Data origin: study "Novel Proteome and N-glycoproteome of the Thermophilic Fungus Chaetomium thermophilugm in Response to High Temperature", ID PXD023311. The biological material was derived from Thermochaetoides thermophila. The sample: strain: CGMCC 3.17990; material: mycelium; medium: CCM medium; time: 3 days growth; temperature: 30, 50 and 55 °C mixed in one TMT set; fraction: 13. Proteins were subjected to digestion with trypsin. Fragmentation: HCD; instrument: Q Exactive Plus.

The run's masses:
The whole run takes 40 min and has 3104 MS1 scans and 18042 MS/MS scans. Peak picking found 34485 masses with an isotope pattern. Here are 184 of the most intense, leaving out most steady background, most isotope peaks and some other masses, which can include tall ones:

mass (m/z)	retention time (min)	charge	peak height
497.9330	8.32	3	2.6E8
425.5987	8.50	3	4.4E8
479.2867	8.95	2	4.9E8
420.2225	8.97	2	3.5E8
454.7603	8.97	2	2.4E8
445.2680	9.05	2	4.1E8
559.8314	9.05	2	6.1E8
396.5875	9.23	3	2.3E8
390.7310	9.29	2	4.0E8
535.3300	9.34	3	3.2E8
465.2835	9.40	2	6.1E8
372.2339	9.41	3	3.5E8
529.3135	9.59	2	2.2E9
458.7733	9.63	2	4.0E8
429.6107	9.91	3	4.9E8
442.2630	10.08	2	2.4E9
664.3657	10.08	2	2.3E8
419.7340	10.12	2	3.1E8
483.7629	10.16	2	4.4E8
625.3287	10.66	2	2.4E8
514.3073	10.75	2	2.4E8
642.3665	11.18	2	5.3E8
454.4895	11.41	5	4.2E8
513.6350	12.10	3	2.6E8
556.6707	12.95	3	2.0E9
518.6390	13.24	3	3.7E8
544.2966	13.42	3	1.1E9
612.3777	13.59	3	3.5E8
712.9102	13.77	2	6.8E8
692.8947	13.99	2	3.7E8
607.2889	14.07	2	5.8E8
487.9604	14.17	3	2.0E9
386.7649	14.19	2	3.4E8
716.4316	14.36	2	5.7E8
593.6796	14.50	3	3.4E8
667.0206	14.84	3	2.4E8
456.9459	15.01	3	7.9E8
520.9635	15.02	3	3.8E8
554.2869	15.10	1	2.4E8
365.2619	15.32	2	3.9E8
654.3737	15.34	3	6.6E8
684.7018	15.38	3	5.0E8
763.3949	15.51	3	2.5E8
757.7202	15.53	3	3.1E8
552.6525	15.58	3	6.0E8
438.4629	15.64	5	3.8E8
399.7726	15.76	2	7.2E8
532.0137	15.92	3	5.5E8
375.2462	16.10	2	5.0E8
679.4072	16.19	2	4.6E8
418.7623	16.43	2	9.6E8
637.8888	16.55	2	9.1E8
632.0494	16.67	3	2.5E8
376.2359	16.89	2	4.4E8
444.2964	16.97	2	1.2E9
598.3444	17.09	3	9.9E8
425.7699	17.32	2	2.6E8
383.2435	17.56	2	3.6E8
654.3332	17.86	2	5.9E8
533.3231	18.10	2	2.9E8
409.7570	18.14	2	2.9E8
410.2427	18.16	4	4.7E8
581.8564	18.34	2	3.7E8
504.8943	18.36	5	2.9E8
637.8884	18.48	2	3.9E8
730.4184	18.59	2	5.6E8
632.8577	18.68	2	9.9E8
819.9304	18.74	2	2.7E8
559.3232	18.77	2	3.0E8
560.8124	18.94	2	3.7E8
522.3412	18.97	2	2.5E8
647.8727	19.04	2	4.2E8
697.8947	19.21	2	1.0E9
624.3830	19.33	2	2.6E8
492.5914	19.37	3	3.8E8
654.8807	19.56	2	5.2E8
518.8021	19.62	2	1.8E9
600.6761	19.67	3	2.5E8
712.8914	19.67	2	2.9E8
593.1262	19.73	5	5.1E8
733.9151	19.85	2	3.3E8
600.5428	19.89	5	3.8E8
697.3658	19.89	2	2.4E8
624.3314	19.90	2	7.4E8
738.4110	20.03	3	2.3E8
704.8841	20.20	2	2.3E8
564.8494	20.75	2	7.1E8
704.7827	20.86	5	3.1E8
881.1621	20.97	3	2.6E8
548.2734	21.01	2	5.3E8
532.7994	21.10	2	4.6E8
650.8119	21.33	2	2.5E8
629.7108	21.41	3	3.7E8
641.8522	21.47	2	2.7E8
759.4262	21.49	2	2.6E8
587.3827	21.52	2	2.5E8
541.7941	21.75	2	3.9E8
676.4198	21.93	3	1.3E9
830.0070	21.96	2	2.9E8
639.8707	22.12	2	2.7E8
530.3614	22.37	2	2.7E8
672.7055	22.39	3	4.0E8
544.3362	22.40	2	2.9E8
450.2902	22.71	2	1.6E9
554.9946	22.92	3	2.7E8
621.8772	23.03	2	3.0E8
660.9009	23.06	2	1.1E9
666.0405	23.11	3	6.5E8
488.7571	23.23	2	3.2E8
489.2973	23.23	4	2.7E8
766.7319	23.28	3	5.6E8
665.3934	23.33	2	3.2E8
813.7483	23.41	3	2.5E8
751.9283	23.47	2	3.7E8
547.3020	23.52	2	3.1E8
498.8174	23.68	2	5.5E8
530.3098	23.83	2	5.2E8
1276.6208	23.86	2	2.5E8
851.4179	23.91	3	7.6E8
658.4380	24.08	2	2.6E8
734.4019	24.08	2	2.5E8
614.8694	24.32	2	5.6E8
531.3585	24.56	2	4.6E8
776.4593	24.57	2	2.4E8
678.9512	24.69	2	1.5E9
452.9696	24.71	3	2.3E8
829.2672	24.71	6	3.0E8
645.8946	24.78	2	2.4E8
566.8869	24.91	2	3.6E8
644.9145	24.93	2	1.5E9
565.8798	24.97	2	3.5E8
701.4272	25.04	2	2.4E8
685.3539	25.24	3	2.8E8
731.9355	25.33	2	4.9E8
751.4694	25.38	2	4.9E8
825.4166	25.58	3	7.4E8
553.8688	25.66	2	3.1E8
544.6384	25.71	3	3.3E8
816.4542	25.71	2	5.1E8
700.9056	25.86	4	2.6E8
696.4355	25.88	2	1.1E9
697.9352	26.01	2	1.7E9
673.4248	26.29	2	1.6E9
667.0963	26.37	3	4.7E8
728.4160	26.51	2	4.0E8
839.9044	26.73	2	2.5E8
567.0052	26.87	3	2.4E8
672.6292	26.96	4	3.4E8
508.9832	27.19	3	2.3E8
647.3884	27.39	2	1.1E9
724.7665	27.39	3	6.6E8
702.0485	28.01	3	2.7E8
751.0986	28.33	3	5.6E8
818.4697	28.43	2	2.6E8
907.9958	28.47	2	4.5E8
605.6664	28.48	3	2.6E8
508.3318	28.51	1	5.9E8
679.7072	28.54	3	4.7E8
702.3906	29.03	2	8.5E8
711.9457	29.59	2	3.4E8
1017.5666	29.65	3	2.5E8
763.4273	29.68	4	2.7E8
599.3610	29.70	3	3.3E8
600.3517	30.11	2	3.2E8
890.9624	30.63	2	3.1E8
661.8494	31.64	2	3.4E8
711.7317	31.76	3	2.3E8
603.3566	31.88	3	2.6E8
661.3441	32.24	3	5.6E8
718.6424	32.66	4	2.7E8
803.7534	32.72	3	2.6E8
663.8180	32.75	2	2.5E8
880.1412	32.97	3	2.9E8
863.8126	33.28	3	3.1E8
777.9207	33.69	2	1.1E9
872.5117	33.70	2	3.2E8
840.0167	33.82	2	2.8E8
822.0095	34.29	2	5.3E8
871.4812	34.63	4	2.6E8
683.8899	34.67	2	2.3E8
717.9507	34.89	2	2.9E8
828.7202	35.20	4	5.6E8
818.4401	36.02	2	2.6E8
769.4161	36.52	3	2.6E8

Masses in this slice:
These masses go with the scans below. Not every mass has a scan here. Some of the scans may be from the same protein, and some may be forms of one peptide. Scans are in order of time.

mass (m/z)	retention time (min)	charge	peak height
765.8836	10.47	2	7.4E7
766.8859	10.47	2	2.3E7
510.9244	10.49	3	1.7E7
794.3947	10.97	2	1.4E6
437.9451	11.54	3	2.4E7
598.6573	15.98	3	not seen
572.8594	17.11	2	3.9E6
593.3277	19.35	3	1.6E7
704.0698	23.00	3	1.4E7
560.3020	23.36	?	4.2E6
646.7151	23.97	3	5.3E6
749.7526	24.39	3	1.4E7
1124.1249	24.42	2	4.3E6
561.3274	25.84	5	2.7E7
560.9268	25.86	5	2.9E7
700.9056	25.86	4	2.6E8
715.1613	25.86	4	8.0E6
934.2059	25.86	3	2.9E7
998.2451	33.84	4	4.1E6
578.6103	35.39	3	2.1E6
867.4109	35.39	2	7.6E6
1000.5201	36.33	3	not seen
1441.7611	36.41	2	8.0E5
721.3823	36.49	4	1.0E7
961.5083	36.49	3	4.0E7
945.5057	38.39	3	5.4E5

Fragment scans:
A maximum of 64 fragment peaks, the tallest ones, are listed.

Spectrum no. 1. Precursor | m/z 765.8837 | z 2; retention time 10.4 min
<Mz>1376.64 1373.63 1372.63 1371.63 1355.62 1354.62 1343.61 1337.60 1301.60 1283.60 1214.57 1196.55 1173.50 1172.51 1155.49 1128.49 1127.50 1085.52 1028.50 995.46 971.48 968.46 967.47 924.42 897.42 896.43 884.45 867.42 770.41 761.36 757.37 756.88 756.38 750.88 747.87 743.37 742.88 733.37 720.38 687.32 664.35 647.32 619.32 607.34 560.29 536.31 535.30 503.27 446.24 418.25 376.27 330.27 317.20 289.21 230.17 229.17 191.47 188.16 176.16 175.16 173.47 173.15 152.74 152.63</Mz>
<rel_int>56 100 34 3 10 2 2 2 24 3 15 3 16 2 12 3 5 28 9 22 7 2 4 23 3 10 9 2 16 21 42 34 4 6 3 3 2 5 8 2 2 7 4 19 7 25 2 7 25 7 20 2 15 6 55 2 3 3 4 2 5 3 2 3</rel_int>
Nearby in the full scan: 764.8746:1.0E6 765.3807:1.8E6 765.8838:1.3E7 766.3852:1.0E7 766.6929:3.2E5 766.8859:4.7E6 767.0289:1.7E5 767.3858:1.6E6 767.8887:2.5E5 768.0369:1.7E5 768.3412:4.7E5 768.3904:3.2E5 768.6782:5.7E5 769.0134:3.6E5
ID: (tmt)-SEGGSNYAC(cam)K(tmt)
Estimated probability: 0.99
Competing matches: -
What each peak is:
  376.27 y1
  536.31 y2
  607.34 y3
  770.41 y4
  884.45 y5
  971.48 y6
  1028.50 y7
  1085.52 y8
  1214.57 y9
  317.20 b1
  446.24 b2
  503.27 b3
  560.29 b4
  647.32 b5
  761.36 b6
  924.42 b7
  995.46 b8
  1155.49 b9
  867.42 y5-NH3
  1196.55 y9-H2O
  289.21 a1
  418.25 a2
  619.32 a5
  733.37 a6
  896.43 a7
  1127.50 a9
  756.88 precursor-H2O²⁺
  757.37 precursor-NH3²⁺
  230.17 whole tag

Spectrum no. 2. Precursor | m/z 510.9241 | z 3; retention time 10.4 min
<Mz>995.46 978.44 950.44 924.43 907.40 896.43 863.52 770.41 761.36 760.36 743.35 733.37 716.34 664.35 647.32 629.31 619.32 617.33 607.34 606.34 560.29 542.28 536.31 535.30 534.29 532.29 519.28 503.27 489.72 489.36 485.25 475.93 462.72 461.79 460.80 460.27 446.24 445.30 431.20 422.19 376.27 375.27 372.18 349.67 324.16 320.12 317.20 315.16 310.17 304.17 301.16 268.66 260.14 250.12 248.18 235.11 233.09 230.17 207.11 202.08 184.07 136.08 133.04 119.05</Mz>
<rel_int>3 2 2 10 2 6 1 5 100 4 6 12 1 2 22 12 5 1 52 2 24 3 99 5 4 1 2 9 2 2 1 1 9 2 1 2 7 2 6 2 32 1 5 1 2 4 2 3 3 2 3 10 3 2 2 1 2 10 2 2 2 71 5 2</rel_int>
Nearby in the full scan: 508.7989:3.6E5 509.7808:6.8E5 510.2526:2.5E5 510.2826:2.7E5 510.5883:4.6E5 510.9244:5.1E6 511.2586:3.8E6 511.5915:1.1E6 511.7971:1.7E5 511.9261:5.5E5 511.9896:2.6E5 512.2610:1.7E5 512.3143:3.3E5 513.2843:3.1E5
The same neutral mass as scan 1, at another charge and at about the same time. Shared peaks include scan 1's b5, b6, b7, b8, y1, y2, y3 and y4.
ID: (tmt)-SEGGSNYAC(cam)K(tmt)
Estimated probability: 0.99
Competing matches: -
What each peak is:
  376.27 y1
  536.31 y2
  268.66 y2²⁺
  607.34 y3
  304.17 y3²⁺
  770.41 y4
  317.20 b1
  446.24 b2
  503.27 b3
  560.29 b4
  647.32 b5
  761.36 b6
  924.43 b7
  995.46 b8
  519.28 y2-NH3
  260.14 y2-NH3²⁺
  485.25 b3-H2O
  542.28 b4-H2O
  629.31 b5-H2O
  743.35 b6-H2O
  907.40 b7-NH3
  978.44 b8-NH3
  532.29 a4
  619.32 a5
  733.37 a6
  896.43 a7
  184.07 SN-H2O internal
  202.08 SN internal
  207.11 YA-CO internal
  235.11 YA internal
  133.04 C(cam) immonium
  136.08 Y immonium
  230.17 whole tag

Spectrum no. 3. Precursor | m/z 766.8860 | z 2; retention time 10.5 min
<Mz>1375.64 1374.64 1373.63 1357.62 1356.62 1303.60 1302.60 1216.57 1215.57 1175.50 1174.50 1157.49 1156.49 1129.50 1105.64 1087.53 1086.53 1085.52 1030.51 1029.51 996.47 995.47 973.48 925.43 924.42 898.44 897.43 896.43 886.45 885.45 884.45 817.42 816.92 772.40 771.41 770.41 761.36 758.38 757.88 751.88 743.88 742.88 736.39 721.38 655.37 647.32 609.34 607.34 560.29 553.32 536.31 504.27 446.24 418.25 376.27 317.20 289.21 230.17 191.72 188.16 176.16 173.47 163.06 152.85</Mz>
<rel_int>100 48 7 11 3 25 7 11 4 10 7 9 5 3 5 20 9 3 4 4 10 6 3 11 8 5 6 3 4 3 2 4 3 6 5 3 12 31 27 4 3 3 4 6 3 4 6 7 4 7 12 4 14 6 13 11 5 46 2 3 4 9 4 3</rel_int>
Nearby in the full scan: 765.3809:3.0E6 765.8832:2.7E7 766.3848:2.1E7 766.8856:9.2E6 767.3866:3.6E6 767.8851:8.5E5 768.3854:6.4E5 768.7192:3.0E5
ID: (tmt)-SEGGSNYAC(cam)K(tmt) via the M+2 peak
Estimated probability: 0.99
Competing matches: -
What each peak is:
  376.27 y1
  536.31 y2
  607.34 y3
  770.41 y4
  884.45 y5
  1085.52 y8
  317.20 b1
  446.24 b2
  560.29 b4
  647.32 b5
  761.36 b6
  924.42 b7
  995.47 b8
  289.21 a1
  418.25 a2
  896.43 a7
  230.17 whole tag
  771.41 y4 13C
  772.40 y4 13C2
  885.45 y5 13C
  886.45 y5 13C2
  897.43 a7 13C
  925.43 b7 13C
  996.47 b8 13C
  1086.53 y8 13C
  1087.53 y8 13C2

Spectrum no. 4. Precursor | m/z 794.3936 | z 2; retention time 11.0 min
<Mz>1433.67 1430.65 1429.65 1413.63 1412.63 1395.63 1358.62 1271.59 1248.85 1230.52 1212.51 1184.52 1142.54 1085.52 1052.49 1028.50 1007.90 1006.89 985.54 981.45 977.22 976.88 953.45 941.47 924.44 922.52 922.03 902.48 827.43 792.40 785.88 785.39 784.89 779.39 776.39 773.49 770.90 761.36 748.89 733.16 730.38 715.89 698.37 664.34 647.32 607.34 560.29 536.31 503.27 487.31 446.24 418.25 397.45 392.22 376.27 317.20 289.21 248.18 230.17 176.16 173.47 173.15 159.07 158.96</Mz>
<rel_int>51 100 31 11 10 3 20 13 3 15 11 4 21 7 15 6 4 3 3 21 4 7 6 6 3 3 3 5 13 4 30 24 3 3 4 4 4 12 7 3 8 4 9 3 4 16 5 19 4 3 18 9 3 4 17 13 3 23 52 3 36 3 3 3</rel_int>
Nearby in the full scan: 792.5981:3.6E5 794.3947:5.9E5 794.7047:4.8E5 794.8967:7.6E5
ID: not identified

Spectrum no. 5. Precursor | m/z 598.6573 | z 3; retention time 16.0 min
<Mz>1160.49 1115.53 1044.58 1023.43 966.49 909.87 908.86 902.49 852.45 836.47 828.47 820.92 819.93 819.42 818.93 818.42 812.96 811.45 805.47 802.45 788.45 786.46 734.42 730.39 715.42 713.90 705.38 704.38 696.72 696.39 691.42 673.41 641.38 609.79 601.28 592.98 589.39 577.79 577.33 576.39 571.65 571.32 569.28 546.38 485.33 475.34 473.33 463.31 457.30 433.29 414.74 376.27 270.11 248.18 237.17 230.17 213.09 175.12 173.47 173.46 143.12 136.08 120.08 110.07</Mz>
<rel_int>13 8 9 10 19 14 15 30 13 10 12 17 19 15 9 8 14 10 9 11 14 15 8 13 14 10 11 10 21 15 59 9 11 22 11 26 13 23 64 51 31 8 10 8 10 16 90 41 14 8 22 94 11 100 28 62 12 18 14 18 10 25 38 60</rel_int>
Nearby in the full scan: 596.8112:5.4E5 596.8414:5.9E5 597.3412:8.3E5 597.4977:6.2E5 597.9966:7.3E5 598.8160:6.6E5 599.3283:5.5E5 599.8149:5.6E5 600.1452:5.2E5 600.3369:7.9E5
ID: (tmt)-VQM(ox)TFNHDLSK(tmt)
Estimated probability: 0.99
Competing matches: -
What each peak is:
  376.27 y1
  463.31 y2
  576.39 y3
  691.42 y4
  828.47 y5
  414.74 y5²⁺
  457.30 b2
  705.38 b4
  852.45 b5
  966.49 b6
  609.79 b8²⁺
  673.41 y4-H2O
  811.45 y5-NH3
  641.38 b4-CH4SO
  788.45 b5-CH4SO
  902.49 b6-CH4SO
  601.28 b8-NH3²⁺
  577.33 precursor-CH4SO³⁺
  592.98 precursor-NH3³⁺
  110.07 H immonium
  120.08 F immonium
  230.17 whole tag

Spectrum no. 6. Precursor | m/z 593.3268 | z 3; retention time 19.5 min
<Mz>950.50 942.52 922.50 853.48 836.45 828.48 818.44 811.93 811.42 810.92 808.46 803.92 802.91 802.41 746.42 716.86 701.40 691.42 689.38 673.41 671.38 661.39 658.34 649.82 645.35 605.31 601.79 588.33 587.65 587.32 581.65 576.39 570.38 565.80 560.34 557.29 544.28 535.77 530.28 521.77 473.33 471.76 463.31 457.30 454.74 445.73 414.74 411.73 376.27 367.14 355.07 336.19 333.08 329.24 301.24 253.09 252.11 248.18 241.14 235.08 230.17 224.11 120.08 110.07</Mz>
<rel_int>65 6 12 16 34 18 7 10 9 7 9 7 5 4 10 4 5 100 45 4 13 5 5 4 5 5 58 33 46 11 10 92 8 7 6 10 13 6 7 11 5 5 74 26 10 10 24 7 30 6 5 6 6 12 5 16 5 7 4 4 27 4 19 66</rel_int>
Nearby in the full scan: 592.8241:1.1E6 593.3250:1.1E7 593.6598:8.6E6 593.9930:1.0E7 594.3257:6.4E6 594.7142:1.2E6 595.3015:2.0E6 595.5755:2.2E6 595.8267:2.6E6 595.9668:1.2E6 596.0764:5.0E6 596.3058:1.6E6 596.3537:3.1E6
Against scan 5, the neutral mass is about 15.99 Da lighter. Shared peaks include that scan's b2, y1, y2, y3, y4, y5 and y5²⁺. Shifted by that mass, divided by the ion's charge: scan 5's b4 to 689.38, b5 to 836.45, b6 to 950.50, b8²⁺ to 601.79.
ID: (tmt)-VQMTFNHDLSK(tmt)
Estimated probability: 0.99
Competing matches: -
What each peak is:
  376.27 y1
  463.31 y2
  576.39 y3
  691.42 y4
  828.48 y5
  414.74 y5²⁺
  942.52 y6
  471.76 y6²⁺
  329.24 b1
  457.30 b2
  588.33 b3
  689.38 b4
  836.45 b5
  950.50 b6
  544.28 b7²⁺
  601.79 b8²⁺
  658.34 b9²⁺
  673.41 y4-H2O
  716.86 y10-NH3²⁺
  671.38 b4-H2O
  818.44 b5-H2O
  535.77 b7-NH3²⁺
  649.82 b9-NH3²⁺
  301.24 a1
  560.34 a3
  661.39 a4
  808.46 a5
  922.50 a6
  587.32 precursor-H2O³⁺
  587.65 precursor-NH3³⁺
  224.11 NH-CO internal
  252.11 NH internal
  253.09 HD internal
  367.14 NHD internal
  110.07 H immonium
  120.08 F immonium
  230.17 whole tag

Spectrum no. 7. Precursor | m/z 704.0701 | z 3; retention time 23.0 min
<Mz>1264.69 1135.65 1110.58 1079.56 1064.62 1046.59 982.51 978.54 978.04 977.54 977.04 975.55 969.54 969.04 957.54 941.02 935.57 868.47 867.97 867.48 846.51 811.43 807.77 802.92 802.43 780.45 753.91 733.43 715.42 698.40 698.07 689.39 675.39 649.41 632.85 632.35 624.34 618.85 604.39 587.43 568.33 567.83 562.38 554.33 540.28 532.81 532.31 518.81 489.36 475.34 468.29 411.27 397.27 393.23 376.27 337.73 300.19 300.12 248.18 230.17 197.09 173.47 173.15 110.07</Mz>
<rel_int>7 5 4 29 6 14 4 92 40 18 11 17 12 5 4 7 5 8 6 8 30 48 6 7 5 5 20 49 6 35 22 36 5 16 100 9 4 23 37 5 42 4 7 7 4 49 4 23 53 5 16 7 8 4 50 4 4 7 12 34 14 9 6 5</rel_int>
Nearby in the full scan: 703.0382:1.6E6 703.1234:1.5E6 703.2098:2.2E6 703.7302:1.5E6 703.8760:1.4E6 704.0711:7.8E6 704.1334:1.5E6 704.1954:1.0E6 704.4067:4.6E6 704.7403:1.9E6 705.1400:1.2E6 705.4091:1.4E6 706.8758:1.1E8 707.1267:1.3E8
ID: (tmt)-K(tmt)SFNEAELEDLK(tmt)
Estimated probability: 0.99
Competing matches: -
What each peak is:
  376.27 y1
  489.36 y2
  604.39 y3
  733.43 y4
  846.51 y5
  975.55 y6
  1046.59 y7
  587.43 b1
  337.73 b2²⁺
  411.27 b3²⁺
  935.57 b4
  468.29 b4²⁺
  1064.62 b5
  532.81 b5²⁺
  1135.65 b6
  568.33 b6²⁺
  1264.69 b7
  632.85 b7²⁺
  689.39 b8²⁺
  753.91 b9²⁺
  811.43 b10²⁺
  867.97 b11²⁺
  715.42 y4-H2O
  957.54 y6-H2O
  624.34 b7-NH3²⁺
  802.92 b10-NH3²⁺
  698.07 precursor-H2O³⁺
  698.40 precursor-NH3³⁺
  230.17 whole tag
  868.47 b11²⁺ 13C

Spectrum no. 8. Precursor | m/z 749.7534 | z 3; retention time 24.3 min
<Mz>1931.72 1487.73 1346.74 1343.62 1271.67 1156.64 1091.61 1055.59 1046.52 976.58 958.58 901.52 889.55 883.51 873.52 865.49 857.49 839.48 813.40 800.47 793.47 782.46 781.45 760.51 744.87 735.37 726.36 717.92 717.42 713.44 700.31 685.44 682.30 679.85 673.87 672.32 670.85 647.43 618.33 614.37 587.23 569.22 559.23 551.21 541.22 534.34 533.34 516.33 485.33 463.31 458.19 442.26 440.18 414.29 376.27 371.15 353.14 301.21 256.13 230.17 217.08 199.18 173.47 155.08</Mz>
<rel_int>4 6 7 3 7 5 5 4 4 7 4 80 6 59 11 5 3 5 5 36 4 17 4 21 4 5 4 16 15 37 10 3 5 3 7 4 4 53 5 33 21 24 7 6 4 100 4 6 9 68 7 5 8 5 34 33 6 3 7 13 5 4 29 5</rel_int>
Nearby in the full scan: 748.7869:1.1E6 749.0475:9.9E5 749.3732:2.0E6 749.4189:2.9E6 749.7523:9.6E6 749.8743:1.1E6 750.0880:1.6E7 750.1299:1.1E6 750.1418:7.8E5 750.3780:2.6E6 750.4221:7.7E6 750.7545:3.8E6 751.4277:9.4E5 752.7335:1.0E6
ID: (tmt)-ALAEVSTPGTDSELIASK(tmt)
Estimated probability: 0.99
Competing matches: -
What each peak is:
  376.27 y1
  463.31 y2
  534.34 y3
  647.43 y4
  760.51 y5
  889.55 y6
  976.58 y7
  1091.61 y8
  1346.74 y11
  673.87 y11²⁺
  301.21 b1
  414.29 b2
  485.33 b3
  614.37 b4
  713.44 b5
  800.47 b6
  901.52 b7
  1055.59 b9
  1156.64 b10
  1271.67 b11
  1487.73 b13
  516.33 y3-H2O
  958.58 y7-H2O
  782.46 b6-H2O
  883.51 b7-H2O
  685.44 a5
  873.52 a7
  155.08 PG internal
  217.08 TD internal
  256.13 TPG internal
  371.15 PGTD internal
  458.19 PGTDS internal
  587.23 PGTDSE internal
  230.17 whole tag

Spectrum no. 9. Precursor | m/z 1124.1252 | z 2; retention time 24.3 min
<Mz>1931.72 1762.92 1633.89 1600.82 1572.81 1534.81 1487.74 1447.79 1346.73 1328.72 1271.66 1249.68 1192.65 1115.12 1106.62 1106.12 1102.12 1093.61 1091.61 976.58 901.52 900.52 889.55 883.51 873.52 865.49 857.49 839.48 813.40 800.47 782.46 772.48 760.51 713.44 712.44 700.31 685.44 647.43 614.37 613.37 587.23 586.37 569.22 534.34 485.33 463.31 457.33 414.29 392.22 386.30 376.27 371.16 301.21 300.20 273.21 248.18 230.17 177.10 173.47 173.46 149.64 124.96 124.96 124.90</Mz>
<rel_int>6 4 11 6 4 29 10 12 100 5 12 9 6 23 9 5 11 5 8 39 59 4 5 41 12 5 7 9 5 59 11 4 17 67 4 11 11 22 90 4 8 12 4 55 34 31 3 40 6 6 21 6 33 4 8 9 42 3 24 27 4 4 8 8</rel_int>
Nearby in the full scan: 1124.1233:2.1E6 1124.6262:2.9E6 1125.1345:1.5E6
The same neutral mass as scan 8, at another charge and at about the same time. Shared peaks include that scan's y2, y3, y4, y5, y6, y7, y8 and y11.
ID: (tmt)-ALAEVSTPGTDSELIASK(tmt)
Estimated probability: 0.99
Competing matches: -
What each peak is:
  376.27 y1
  463.31 y2
  534.34 y3
  647.43 y4
  760.51 y5
  889.55 y6
  976.58 y7
  1091.61 y8
  1192.65 y9
  1249.68 y10
  1346.73 y11
  1447.79 y12
  1534.81 y13
  1633.89 y14
  1762.92 y15
  301.21 b1
  414.29 b2
  485.33 b3
  614.37 b4
  713.44 b5
  800.47 b6
  901.52 b7
  1271.66 b11
  1487.74 b13
  1600.82 b14
  1328.72 y11-H2O
  782.46 b6-H2O
  883.51 b7-H2O
  273.21 a1
  386.30 a2
  457.33 a3
  586.37 a4
  685.44 a5
  772.48 a6
  873.52 a7
  1115.12 precursor-H2O²⁺
  371.16 PGTD internal
  587.23 PGTDSE internal
  230.17 whole tag

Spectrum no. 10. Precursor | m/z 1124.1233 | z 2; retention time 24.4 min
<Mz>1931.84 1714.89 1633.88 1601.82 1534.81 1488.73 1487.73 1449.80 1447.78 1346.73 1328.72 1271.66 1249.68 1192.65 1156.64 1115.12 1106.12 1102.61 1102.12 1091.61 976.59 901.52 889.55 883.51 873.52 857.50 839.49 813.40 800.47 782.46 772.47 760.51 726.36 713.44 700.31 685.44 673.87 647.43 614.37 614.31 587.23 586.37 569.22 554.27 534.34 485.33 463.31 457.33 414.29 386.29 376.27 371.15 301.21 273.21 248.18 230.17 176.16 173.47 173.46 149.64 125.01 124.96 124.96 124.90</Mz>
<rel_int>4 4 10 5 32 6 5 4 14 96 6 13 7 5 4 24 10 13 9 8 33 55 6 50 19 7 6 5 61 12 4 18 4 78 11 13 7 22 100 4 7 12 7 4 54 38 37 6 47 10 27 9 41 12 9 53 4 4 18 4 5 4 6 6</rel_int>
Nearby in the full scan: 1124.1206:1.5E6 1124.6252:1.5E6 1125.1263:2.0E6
The same precursor as scan 9 and at about the same time. Recurring here: that scan's y7, y8, y9, y10, y11, y12, y13 and y14.
ID: (tmt)-ALAEVSTPGTDSELIASK(tmt)
Estimated probability: 0.99
Competing matches: -
What each peak is:
  376.27 y1
  463.31 y2
  534.34 y3
  647.43 y4
  760.51 y5
  889.55 y6
  976.59 y7
  1091.61 y8
  1192.65 y9
  1249.68 y10
  1346.73 y11
  673.87 y11²⁺
  1447.78 y12
  1534.81 y13
  1633.88 y14
  301.21 b1
  414.29 b2
  485.33 b3
  614.37 b4
  713.44 b5
  800.47 b6
  901.52 b7
  1156.64 b10
  1271.66 b11
  1487.73 b13
  1328.72 y11-H2O
  782.46 b6-H2O
  883.51 b7-H2O
  273.21 a1
  386.29 a2
  457.33 a3
  586.37 a4
  685.44 a5
  772.47 a6
  873.52 a7
  1115.12 precursor-H2O²⁺
  371.15 PGTD internal
  587.23 PGTDSE internal
  230.17 whole tag
  1488.73 b13 13C

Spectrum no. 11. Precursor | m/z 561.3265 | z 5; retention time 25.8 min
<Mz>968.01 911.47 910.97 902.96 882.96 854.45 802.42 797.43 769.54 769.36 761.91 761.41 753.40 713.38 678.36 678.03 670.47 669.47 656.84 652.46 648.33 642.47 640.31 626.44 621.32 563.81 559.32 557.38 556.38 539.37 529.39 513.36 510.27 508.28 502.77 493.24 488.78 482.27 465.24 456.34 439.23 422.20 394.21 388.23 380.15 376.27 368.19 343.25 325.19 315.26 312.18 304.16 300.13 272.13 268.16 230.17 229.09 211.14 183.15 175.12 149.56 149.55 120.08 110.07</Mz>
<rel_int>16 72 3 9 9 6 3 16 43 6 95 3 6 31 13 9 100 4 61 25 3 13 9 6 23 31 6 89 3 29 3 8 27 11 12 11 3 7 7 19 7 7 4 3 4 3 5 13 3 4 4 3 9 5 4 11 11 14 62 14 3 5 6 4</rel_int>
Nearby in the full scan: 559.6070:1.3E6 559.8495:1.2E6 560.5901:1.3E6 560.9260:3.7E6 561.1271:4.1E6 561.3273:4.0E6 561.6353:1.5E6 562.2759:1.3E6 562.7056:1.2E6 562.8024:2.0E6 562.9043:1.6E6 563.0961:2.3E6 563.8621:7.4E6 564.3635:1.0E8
ID: (tmt)-LITIVPIGGNAPLADK(tmt)EEAQHR via the M+2 peak
Estimated probability: 0.99
Competing matches: -
What each peak is:
  175.12 y1
  312.18 y2
  640.31 y5
  769.36 y6
  563.81 y7²⁺
  621.32 y8²⁺
  656.84 y9²⁺
  713.38 y10²⁺
  761.91 y11²⁺
  508.28 y11³⁺
  797.43 y12²⁺
  854.45 y13²⁺
  882.96 y14²⁺
  911.47 y15²⁺
  968.01 y16²⁺
  678.03 y17³⁺
  343.25 b1
  456.34 b2
  557.38 b3
  670.47 b4
  769.54 b5
  648.33 y9-NH3²⁺
  753.40 y11-NH3²⁺
  902.96 y15-NH3²⁺
  539.37 b3-H2O
  652.46 b4-H2O
  315.26 a1
  529.39 a3
  642.47 a4
  183.15 PI-CO internal
  211.14 PI internal
  229.09 GGN internal
  268.16 PIG internal
  300.13 GGNA internal
  325.19 PIGG internal
  439.23 PIGGN internal
  510.27 PIGGNA internal
  110.07 H immonium
  230.17 whole tag
  678.36 y17³⁺ 13C

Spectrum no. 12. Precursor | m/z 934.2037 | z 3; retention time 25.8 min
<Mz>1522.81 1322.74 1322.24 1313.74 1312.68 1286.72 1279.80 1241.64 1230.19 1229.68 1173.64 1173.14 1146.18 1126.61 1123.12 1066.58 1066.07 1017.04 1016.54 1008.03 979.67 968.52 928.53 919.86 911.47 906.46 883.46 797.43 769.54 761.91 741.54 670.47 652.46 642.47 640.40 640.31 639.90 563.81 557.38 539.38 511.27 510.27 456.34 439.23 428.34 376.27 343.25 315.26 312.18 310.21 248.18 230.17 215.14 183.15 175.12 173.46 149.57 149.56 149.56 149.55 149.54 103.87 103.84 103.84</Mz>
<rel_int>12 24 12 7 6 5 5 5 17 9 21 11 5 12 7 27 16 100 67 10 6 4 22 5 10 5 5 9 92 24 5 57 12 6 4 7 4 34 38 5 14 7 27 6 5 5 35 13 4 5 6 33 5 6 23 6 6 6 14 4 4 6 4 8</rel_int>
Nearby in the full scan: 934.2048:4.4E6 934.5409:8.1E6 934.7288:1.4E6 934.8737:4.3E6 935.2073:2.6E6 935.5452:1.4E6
ID: (tmt)-LITIVPIGGNAPLADK(tmt)EEAQHR
Estimated probability: 0.99
Competing matches: -
What each peak is:
  175.12 y1
  312.18 y2
  511.27 y4
  640.31 y5
  1126.61 y7
  563.81 y7²⁺
  1241.64 y8
  1312.68 y9
  1522.81 y11
  761.91 y11²⁺
  797.43 y12²⁺
  911.47 y15²⁺
  1016.54 y17²⁺
  1066.07 y18²⁺
  1173.14 y20²⁺
  1229.68 y21²⁺
  343.25 b1
  456.34 b2
  557.38 b3
  670.47 b4
  769.54 b5
  979.67 b7
  1008.03 y17-NH3²⁺
  539.38 b3-H2O
  652.46 b4-H2O
  315.26 a1
  428.34 a2
  642.47 a4
  741.54 a5
  928.53 precursor-NH3³⁺
  215.14 IT internal
  310.21 IVP internal
  439.23 PIGGN internal
  510.27 PIGGNA internal
  230.17 whole tag
  1017.04 y17²⁺ 13C
  1066.58 y18²⁺ 13C
  1173.64 y20²⁺ 13C
  1230.19 y21²⁺ 13C

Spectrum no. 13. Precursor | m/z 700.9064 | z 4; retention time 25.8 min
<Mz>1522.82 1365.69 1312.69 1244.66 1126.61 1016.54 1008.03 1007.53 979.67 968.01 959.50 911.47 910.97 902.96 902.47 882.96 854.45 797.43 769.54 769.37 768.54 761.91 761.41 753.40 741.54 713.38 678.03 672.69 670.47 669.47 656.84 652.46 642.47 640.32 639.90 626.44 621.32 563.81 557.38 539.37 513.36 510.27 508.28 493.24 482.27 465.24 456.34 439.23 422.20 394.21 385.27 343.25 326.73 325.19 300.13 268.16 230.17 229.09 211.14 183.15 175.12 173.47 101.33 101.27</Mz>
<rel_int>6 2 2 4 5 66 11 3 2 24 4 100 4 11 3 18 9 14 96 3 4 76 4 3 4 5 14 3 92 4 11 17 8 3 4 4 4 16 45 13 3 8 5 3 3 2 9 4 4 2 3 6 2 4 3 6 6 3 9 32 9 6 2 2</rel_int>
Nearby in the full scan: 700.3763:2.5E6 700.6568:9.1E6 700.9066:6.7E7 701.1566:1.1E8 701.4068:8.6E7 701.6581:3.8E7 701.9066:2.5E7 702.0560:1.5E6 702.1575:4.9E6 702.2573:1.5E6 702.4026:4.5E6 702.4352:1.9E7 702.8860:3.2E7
The same neutral mass as scan 12, in a different charge state and at about the same time. Shared peaks include that scan's y7, y7²⁺, y9, y11, y11²⁺, y12²⁺, y15²⁺ and y17²⁺.
ID: (tmt)-LITIVPIGGNAPLADK(tmt)EEAQHR
Estimated probability: 0.99
Competing matches: -
What each peak is:
  175.12 y1
  640.32 y5
  1126.61 y7
  563.81 y7²⁺
  621.32 y8²⁺
  1312.69 y9
  656.84 y9²⁺
  713.38 y10²⁺
  1522.82 y11
  761.91 y11²⁺
  508.28 y11³⁺
  797.43 y12²⁺
  854.45 y13²⁺
  882.96 y14²⁺
  911.47 y15²⁺
  968.01 y16²⁺
  1016.54 y17²⁺
  678.03 y17³⁺
  343.25 b1
  456.34 b2
  557.38 b3
  670.47 b4
  769.54 b5
  979.67 b7
  753.40 y11-NH3²⁺
  902.47 y15-H2O²⁺
  902.96 y15-NH3²⁺
  959.50 y16-NH3²⁺
  1007.53 y17-H2O²⁺
  1008.03 y17-NH3²⁺
  539.37 b3-H2O
  652.46 b4-H2O
  642.47 a4
  741.54 a5
  183.15 PI-CO internal
  211.14 PI internal
  229.09 GGN internal
  268.16 PIG internal
  300.13 GGNA internal
  325.19 PIGG internal
  439.23 PIGGN internal
  510.27 PIGGNA internal
  230.17 whole tag

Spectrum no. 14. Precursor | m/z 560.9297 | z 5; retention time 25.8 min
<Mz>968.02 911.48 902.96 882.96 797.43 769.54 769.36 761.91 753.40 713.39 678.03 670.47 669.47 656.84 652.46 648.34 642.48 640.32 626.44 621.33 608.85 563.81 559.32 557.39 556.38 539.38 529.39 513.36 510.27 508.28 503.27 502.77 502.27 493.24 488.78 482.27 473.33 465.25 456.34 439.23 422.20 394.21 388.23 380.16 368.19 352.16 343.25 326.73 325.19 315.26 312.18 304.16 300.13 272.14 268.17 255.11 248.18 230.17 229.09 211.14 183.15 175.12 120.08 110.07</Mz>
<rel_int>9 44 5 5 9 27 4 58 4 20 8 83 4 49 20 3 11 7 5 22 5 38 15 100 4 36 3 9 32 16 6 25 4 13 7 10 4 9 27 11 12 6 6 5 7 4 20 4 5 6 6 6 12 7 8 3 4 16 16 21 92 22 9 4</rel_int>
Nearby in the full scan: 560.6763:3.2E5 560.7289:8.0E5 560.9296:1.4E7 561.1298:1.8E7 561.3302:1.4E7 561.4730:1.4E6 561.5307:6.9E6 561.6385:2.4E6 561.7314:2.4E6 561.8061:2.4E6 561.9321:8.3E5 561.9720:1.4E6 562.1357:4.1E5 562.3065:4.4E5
The same neutral mass as scan 13, in a different charge state and at about the same time. Shared peaks include scan 13's y10²⁺, y11²⁺, y11³⁺, y12²⁺, y14²⁺, y15²⁺, y16²⁺ and y17³⁺.
ID: (tmt)-LITIVPIGGNAPLADK(tmt)EEAQHR
Estimated probability: 0.90
Competing matches: -
What each peak is:
  175.12 y1
  312.18 y2
  640.32 y5
  769.36 y6
  563.81 y7²⁺
  621.33 y8²⁺
  656.84 y9²⁺
  713.39 y10²⁺
  761.91 y11²⁺
  508.28 y11³⁺
  797.43 y12²⁺
  882.96 y14²⁺
  911.48 y15²⁺
  968.02 y16²⁺
  678.03 y17³⁺
  343.25 b1
  456.34 b2
  557.39 b3
  670.47 b4
  769.54 b5
  648.34 y9-NH3²⁺
  753.40 y11-NH3²⁺
  902.96 y15-NH3²⁺
  539.38 b3-H2O
  652.46 b4-H2O
  315.26 a1
  529.39 a3
  642.48 a4
  183.15 PI-CO internal
  211.14 PI internal
  229.09 GGN internal
  268.17 PIG internal
  300.13 GGNA internal
  325.19 PIGG internal
  439.23 PIGGN internal
  510.27 PIGGNA internal
  110.07 H immonium
  230.17 whole tag

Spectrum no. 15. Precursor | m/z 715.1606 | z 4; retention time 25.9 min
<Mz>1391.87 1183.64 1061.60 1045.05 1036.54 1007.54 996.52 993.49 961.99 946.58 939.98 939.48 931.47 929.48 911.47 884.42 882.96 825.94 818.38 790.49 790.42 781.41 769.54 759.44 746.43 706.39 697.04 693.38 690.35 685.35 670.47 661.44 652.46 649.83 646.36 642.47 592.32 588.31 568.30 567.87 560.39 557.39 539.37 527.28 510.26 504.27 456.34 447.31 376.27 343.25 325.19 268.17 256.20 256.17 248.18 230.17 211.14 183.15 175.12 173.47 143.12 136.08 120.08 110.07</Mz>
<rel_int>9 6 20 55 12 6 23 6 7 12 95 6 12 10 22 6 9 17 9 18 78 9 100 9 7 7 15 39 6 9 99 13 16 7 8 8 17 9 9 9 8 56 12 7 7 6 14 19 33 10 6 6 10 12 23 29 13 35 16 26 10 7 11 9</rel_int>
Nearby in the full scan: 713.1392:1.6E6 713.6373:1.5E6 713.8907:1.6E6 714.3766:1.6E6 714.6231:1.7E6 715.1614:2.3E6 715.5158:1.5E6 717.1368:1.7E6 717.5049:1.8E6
Against scan 14, this peptide measures about 57.00 Da heavier. Recurring here: scan 14's b1, b2, b3, b4, b5 and y1. Shifted by that mass, divided by the ion's charge: scan 14's y7²⁺ to 592.32, y8²⁺ to 649.83, y9²⁺ to 685.35, y11²⁺ to 790.42, y11³⁺ to 527.28.
ID: (tmt)-LITIVPIGGNAPLADK(tmt)EEAQH(cam)R
Estimated probability: 0.70
Competing matches: -
What each peak is:
  175.12 y1
  568.30 y4
  1183.64 y7
  592.32 y7²⁺
  649.83 y8²⁺
  685.35 y9²⁺
  790.42 y11²⁺
  527.28 y11³⁺
  825.94 y12²⁺
  882.96 y13²⁺
  911.47 y14²⁺
  939.98 y15²⁺
  996.52 y16²⁺
  1045.05 y17²⁺
  697.04 y17³⁺
  343.25 b1
  456.34 b2
  557.39 b3
  670.47 b4
  769.54 b5
  781.41 y11-H2O²⁺
  931.47 y15-NH3²⁺
  1036.54 y17-NH3²⁺
  539.37 b3-H2O
  652.46 b4-H2O
  642.47 a4
  183.15 PI-CO internal
  211.14 PI internal
  268.17 PIG internal
  325.19 PIGG internal
  510.26 PIGGNA internal
  110.07 H immonium
  230.17 whole tag

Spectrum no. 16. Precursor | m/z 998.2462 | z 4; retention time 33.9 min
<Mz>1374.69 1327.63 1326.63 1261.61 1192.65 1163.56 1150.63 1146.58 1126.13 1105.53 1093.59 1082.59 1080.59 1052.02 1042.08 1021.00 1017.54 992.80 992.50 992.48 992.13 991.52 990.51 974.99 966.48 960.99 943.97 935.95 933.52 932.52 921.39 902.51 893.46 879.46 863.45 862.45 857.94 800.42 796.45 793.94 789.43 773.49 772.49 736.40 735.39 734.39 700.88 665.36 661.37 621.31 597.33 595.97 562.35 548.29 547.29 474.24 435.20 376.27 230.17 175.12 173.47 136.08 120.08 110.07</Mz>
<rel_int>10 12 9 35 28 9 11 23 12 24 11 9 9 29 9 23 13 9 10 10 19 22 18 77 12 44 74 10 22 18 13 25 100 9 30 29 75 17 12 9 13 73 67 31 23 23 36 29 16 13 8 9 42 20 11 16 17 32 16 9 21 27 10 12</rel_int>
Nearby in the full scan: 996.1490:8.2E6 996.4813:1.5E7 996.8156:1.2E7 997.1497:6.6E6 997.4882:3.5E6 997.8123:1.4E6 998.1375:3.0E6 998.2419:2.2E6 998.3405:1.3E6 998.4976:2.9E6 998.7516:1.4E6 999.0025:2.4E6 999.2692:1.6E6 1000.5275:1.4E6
ID: (tmt)-LAHSASPEAVHAAQDAYPGPPFGNLDEDLQILMER via the M+1 peak
Estimated probability: 0.99
Competing matches: -
What each peak is:
  175.12 y1
  435.20 y3
  548.29 y4
  661.37 y5
  789.43 y6
  902.51 y7
  1017.54 y8
  1146.58 y9
  1261.61 y10
  1374.69 y11
  943.97 y16²⁺
  1021.00 y18²⁺
  796.45 b6
  1093.59 b9
  547.29 b9²⁺
  1192.65 b10
  665.36 b11²⁺
  700.88 b12²⁺
  736.40 b13²⁺
  800.42 b14²⁺
  857.94 b15²⁺
  893.46 b16²⁺
  595.97 b16³⁺
  974.99 b17²⁺
  1052.02 b19²⁺
  966.48 b17-NH3²⁺
  110.07 H immonium
  120.08 F immonium
  136.08 Y immonium
  230.17 whole tag

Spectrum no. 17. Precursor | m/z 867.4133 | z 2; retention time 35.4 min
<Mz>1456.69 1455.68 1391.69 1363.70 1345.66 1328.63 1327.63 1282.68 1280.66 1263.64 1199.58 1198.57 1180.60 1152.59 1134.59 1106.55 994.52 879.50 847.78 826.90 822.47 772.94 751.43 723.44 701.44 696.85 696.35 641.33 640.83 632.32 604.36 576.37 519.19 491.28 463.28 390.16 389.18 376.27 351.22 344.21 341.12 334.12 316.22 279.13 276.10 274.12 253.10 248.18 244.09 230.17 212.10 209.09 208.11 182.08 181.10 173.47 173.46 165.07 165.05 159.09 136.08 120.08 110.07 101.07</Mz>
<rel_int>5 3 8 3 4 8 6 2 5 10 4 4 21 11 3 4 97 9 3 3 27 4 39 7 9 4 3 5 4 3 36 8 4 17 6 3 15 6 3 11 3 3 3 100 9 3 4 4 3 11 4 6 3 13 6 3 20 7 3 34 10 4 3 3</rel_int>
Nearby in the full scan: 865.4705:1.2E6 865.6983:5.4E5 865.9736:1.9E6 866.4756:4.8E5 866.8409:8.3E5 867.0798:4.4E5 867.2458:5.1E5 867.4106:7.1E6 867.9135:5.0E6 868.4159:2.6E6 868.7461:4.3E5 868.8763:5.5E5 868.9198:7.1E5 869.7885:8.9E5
ID: (tmt)-NFLFAGDWM(ox)QPY
Estimated probability: 0.99
Competing matches: -
What each peak is:
  182.08 y1
  279.13 y2
  344.21 b1
  491.28 b2
  604.36 b3
  751.43 b4
  822.47 b5
  879.50 b6
  994.52 b7
  1180.60 b8
  1327.63 b9
  1455.68 b10
  389.18 y3-H2O
  390.16 y3-NH3
  1263.64 b9-CH4SO
  1391.69 b10-CH4SO
  316.22 a1
  463.28 a2
  576.37 a3
  723.44 a4
  1152.59 a8
  244.09 AGD internal
  276.10 M(ox)Q internal
  334.12 WM(ox) internal
  101.07 Q immonium
  120.08 F immonium
  136.08 Y immonium
  159.09 W immonium
  230.17 whole tag
  1328.63 b9 13C

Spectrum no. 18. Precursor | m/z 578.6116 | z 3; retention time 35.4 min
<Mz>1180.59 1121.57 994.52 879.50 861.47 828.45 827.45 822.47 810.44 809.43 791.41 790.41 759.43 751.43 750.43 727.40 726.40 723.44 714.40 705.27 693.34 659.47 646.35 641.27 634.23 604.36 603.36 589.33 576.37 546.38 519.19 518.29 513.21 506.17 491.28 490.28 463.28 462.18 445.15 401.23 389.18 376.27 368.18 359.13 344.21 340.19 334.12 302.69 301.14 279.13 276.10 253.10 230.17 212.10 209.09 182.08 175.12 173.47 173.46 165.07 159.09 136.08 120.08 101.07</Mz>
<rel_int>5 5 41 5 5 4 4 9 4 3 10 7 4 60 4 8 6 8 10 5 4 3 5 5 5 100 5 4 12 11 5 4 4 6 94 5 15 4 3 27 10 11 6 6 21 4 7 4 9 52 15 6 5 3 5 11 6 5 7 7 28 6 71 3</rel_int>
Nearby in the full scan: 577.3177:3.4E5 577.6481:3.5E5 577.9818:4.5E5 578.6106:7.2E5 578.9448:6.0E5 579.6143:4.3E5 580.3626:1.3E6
Same neutral mass as scan 17, in a different charge state and at about the same time. Recurring here: that scan's b3, b4, b5, b6, b7, b8, y1 and y2.
ID: (tmt)-NFLFAGDWM(ox)QPY
Estimated probability: 0.98
Competing matches: -
What each peak is:
  182.08 y1
  279.13 y2
  344.21 b1
  491.28 b2
  604.36 b3
  751.43 b4
  822.47 b5
  879.50 b6
  994.52 b7
  1180.59 b8
  389.18 y3-H2O
  861.47 b6-H2O
  463.28 a2
  576.37 a3
  723.44 a4
  276.10 M(ox)Q internal
  334.12 WM(ox) internal
  359.13 GDW internal
  462.18 WM(ox)Q internal
  506.17 GDWM(ox) internal
  101.07 Q immonium
  120.08 F immonium
  136.08 Y immonium
  159.09 W immonium
  230.17 whole tag

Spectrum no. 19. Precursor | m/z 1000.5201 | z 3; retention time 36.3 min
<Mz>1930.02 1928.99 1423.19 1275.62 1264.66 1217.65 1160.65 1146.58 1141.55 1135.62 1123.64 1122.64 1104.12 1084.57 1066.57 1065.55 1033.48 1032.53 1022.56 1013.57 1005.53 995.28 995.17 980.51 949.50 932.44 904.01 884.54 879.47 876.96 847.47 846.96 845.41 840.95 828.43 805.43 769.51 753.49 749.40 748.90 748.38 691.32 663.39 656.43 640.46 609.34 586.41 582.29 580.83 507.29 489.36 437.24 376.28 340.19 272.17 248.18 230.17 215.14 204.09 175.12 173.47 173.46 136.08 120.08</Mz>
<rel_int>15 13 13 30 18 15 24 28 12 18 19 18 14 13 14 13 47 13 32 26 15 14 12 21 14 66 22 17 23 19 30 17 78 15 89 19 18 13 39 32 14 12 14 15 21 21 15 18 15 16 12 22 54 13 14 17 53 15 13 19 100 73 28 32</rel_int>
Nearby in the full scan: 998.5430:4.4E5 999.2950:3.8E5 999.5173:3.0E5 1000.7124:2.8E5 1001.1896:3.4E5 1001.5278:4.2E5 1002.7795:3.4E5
ID: none found

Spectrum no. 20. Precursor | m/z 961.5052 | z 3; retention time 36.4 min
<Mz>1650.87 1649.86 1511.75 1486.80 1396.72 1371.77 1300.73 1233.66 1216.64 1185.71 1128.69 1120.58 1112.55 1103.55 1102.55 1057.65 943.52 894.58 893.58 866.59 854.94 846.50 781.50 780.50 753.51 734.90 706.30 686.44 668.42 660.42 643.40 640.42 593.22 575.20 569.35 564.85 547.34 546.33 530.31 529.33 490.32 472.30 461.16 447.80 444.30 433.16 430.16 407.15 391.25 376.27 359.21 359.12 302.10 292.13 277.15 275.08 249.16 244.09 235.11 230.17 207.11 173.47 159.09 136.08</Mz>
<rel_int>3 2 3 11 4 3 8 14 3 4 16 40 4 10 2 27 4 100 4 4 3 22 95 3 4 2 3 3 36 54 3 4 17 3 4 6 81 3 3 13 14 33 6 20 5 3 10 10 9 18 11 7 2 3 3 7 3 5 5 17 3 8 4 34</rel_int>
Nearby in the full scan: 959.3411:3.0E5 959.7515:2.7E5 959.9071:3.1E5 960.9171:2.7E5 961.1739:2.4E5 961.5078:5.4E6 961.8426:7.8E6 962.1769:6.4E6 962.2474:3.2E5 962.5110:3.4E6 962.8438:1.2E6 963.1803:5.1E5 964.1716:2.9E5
ID: (tmt)-EIPVLIYAGDADYIC(cam)NWLGNK(tmt)
Estimated probability: 0.99
Competing matches: -
What each peak is:
  376.27 y1
  490.32 y2
  547.34 y3
  660.42 y4
  846.50 y5
  1120.58 y7
  1233.66 y8
  1396.72 y9
  1511.75 y10
  359.21 b1
  472.30 b2
  569.35 b3
  668.42 b4
  781.50 b5
  894.58 b6
  1057.65 b7
  1128.69 b8
  1185.71 b9
  1300.73 b10
  1371.77 b11
  1486.80 b12
  1649.86 b13
  529.33 y3-H2O
  530.31 y3-NH3
  643.40 y4-NH3
  943.52 y6-NH3
  1103.55 y7-NH3
  1216.64 y8-NH3
  444.30 a2
  640.42 a4
  753.51 a5
  866.59 a6
  207.11 YA-CO internal
  235.11 YA internal
  244.09 AGD internal
  249.16 IY-CO internal
  275.08 C(cam)N internal
  277.15 IY internal
  292.13 YAG internal
  302.10 DAD internal
  359.12 GDAD internal
  407.15 YAGD internal
  461.16 C(cam)NW internal
  136.08 Y immonium
  159.09 W immonium
  230.17 whole tag
  1650.87 b13 13C

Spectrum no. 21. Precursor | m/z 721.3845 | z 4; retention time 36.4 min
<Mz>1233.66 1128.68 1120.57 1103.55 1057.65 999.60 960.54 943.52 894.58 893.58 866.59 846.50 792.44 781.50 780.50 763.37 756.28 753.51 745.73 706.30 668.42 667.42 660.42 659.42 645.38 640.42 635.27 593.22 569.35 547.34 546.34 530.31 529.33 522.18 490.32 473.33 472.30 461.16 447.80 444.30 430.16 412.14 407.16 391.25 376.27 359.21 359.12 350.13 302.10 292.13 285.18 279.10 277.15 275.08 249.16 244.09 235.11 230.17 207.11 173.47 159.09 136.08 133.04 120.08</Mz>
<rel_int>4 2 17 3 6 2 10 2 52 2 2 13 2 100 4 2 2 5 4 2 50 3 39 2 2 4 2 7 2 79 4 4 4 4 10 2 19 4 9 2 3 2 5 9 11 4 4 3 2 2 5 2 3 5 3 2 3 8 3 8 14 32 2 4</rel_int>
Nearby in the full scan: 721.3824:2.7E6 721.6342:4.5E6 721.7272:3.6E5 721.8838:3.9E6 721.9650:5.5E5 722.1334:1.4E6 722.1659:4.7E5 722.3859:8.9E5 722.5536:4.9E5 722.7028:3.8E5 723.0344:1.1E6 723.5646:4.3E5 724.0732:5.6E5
The same neutral mass as scan 20, at another charge and at about the same time. Shared peaks include scan 20's b8, y1, y2, y3, y4, y5, y7 and y8.
ID: (tmt)-EIPVLIYAGDADYIC(cam)NWLGNK(tmt)
Estimated probability: 0.99
Competing matches: -
What each peak is:
  376.27 y1
  490.32 y2
  547.34 y3
  660.42 y4
  846.50 y5
  960.54 y6
  1120.57 y7
  1233.66 y8
  359.21 b1
  472.30 b2
  569.35 b3
  668.42 b4
  781.50 b5
  894.58 b6
  1057.65 b7
  1128.68 b8
  529.33 y3-H2O
  530.31 y3-NH3
  943.52 y6-NH3
  1103.55 y7-NH3
  444.30 a2
  640.42 a4
  753.51 a5
  866.59 a6
  207.11 YA-CO internal
  235.11 YA internal
  244.09 AGD internal
  249.16 IY-CO internal
  275.08 C(cam)N internal
  277.15 IY internal
  279.10 DY internal
  292.13 YAG internal
  302.10 DAD internal
  350.13 ADY internal
  359.12 GDAD internal
  407.16 YAGD internal
  461.16 C(cam)NW internal
  133.04 C(cam) immonium
  136.08 Y immonium
  159.09 W immonium
  230.17 whole tag

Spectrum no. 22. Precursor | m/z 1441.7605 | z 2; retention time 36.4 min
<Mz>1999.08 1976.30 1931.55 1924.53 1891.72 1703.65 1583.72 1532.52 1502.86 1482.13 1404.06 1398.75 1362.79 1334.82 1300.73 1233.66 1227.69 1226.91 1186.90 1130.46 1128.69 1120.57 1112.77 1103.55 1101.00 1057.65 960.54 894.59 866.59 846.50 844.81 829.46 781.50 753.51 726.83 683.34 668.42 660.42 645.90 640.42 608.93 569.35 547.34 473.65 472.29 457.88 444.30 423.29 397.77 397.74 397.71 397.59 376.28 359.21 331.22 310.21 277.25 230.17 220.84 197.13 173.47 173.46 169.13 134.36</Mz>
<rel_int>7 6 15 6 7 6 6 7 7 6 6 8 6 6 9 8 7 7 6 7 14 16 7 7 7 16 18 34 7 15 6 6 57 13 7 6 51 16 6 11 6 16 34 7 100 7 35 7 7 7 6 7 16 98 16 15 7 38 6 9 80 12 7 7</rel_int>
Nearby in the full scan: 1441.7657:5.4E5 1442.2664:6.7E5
The same neutral mass as scan 21, at another charge and at about the same time. Shared peaks include that scan's b8, y1, y3, y4, y5, y6, y7 and y8.
ID: (tmt)-EIPVLIYAGDADYIC(cam)NWLGNK(tmt)
Estimated probability: 0.99
Competing matches: -
What each peak is:
  376.28 y1
  547.34 y3
  660.42 y4
  846.50 y5
  960.54 y6
  1120.57 y7
  1233.66 y8
  359.21 b1
  472.29 b2
  569.35 b3
  668.42 b4
  781.50 b5
  894.59 b6
  1057.65 b7
  1128.69 b8
  1300.73 b10
  1103.55 y7-NH3
  331.22 a1
  444.30 a2
  640.42 a4
  753.51 a5
  866.59 a6
  169.13 PV-CO internal
  197.13 PV internal
  310.21 IPV internal
  423.29 IPVL internal
  230.17 whole tag

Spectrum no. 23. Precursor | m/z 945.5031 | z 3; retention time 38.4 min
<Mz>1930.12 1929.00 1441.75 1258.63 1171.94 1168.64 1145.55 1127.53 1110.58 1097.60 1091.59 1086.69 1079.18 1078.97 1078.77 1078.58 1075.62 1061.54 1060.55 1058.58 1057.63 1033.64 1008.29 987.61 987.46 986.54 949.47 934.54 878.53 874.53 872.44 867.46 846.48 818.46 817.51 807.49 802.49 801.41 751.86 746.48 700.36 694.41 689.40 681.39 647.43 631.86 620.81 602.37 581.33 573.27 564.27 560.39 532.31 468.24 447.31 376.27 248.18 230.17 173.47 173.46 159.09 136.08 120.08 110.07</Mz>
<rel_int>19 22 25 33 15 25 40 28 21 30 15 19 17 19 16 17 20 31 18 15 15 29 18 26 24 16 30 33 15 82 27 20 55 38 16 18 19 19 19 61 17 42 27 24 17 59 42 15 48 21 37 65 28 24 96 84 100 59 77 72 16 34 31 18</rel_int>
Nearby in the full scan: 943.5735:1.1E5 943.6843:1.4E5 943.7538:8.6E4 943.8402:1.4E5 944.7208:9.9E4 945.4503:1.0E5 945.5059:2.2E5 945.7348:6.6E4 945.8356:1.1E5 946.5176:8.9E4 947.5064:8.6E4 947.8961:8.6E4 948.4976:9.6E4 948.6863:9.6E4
ID: (tmt)-NPVC(cam)TADGTIFDVEVIGAWLAK(tmt)
Estimated probability: 0.90
Competing matches: -
What each peak is:
  376.27 y1
  447.31 y2
  560.39 y3
  746.48 y4
  817.51 y5
  874.53 y6
  987.61 y7
  1086.69 y8
  700.36 b4
  801.41 b5
  872.44 b6
  987.46 b7
  1145.55 b9
  1258.63 b10
  1127.53 b9-H2O
  120.08 F immonium
  159.09 W immonium
  230.17 whole tag

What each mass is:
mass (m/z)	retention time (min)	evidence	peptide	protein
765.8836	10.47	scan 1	(tmt)-SEGGSNYAC(cam)K(tmt)	FAD-binding PCMH-type domain-containing protein (G0SH96)
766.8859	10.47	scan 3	(tmt)-SEGGSNYAC(cam)K(tmt) via the M+2 peak	FAD-binding PCMH-type domain-containing protein (G0SH96)
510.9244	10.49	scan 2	(tmt)-SEGGSNYAC(cam)K(tmt)	FAD-binding PCMH-type domain-containing protein (G0SH96)
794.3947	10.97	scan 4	no label	-
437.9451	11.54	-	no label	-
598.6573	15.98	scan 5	(tmt)-VQM(ox)TFNHDLSK(tmt)	Ribosomal protein (G0S6G0)
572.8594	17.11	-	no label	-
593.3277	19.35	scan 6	(tmt)-VQMTFNHDLSK(tmt)	Ribosomal protein (G0S6G0)
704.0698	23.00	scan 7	(tmt)-K(tmt)SFNEAELEDLK(tmt)	Carboxypeptidase (G0S6J5)
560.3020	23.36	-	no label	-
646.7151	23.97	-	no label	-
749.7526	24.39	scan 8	(tmt)-ALAEVSTPGTDSELIASK(tmt)	Ribosomal protein (G0S6G0)
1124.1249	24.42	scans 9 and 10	(tmt)-ALAEVSTPGTDSELIASK(tmt)	Ribosomal protein (G0S6G0)
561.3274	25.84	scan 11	(tmt)-LITIVPIGGNAPLADK(tmt)EEAQHR via the M+2 peak	FAD-binding PCMH-type domain-containing protein (G0SH96)
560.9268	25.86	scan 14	(tmt)-LITIVPIGGNAPLADK(tmt)EEAQHR	FAD-binding PCMH-type domain-containing protein (G0SH96)
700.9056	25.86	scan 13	(tmt)-LITIVPIGGNAPLADK(tmt)EEAQHR	FAD-binding PCMH-type domain-containing protein (G0SH96)
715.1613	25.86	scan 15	(tmt)-LITIVPIGGNAPLADK(tmt)EEAQH(cam)R (uncertain)	FAD-binding PCMH-type domain-containing protein (G0SH96), if the peptide is right
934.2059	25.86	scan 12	(tmt)-LITIVPIGGNAPLADK(tmt)EEAQHR	FAD-binding PCMH-type domain-containing protein (G0SH96)
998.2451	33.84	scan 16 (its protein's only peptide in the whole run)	(tmt)-LAHSASPEAVHAAQDAYPGPPFGNLDEDLQILMER via the M+1 peak	Uncharacterized protein (G0S2I4) (rests on one peptide)
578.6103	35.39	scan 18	(tmt)-NFLFAGDWM(ox)QPY	Carboxypeptidase (G0S6J5)
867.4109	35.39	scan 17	(tmt)-NFLFAGDWM(ox)QPY	Carboxypeptidase (G0S6J5)
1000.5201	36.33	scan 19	no label	-
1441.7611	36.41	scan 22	(tmt)-EIPVLIYAGDADYIC(cam)NWLGNK(tmt)	Carboxypeptidase (G0S6J5)
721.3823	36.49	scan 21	(tmt)-EIPVLIYAGDADYIC(cam)NWLGNK(tmt)	Carboxypeptidase (G0S6J5)
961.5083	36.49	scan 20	(tmt)-EIPVLIYAGDADYIC(cam)NWLGNK(tmt)	Carboxypeptidase (G0S6J5)
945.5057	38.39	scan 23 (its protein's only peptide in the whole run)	(tmt)-NPVC(cam)TADGTIFDVEVIGAWLAK(tmt)	Peptidyl-prolyl cis-trans isomerase-like 2 (G0SFH2) (rests on one peptide)

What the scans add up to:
- Scans 1, 2, 3, 11, 12, 13 and 14: 2 peptides of FAD-binding PCMH-type domain-containing protein (CTHT_0069200, G0SH96, Chaetomium thermophilum). These scans cover residues 38-47 and 503-524 of its 603 residues. Scan 15 may belong here too.
- Scans 5, 6, 8, 9 and 10: 2 peptides of Ribosomal protein (CTHT_0034790, G0S6G0, Chaetomium thermophilum). These scans cover residues 111-128 and 167-177 of its 339 residues.
- Scans 7, 17, 18, 20, 21 and 22: 3 peptides of Carboxypeptidase (CTHT_0026440, G0S6J5, Chaetomium thermophilum). These scans cover residues 438-449, 459-479 and 491-502 of its 554 residues.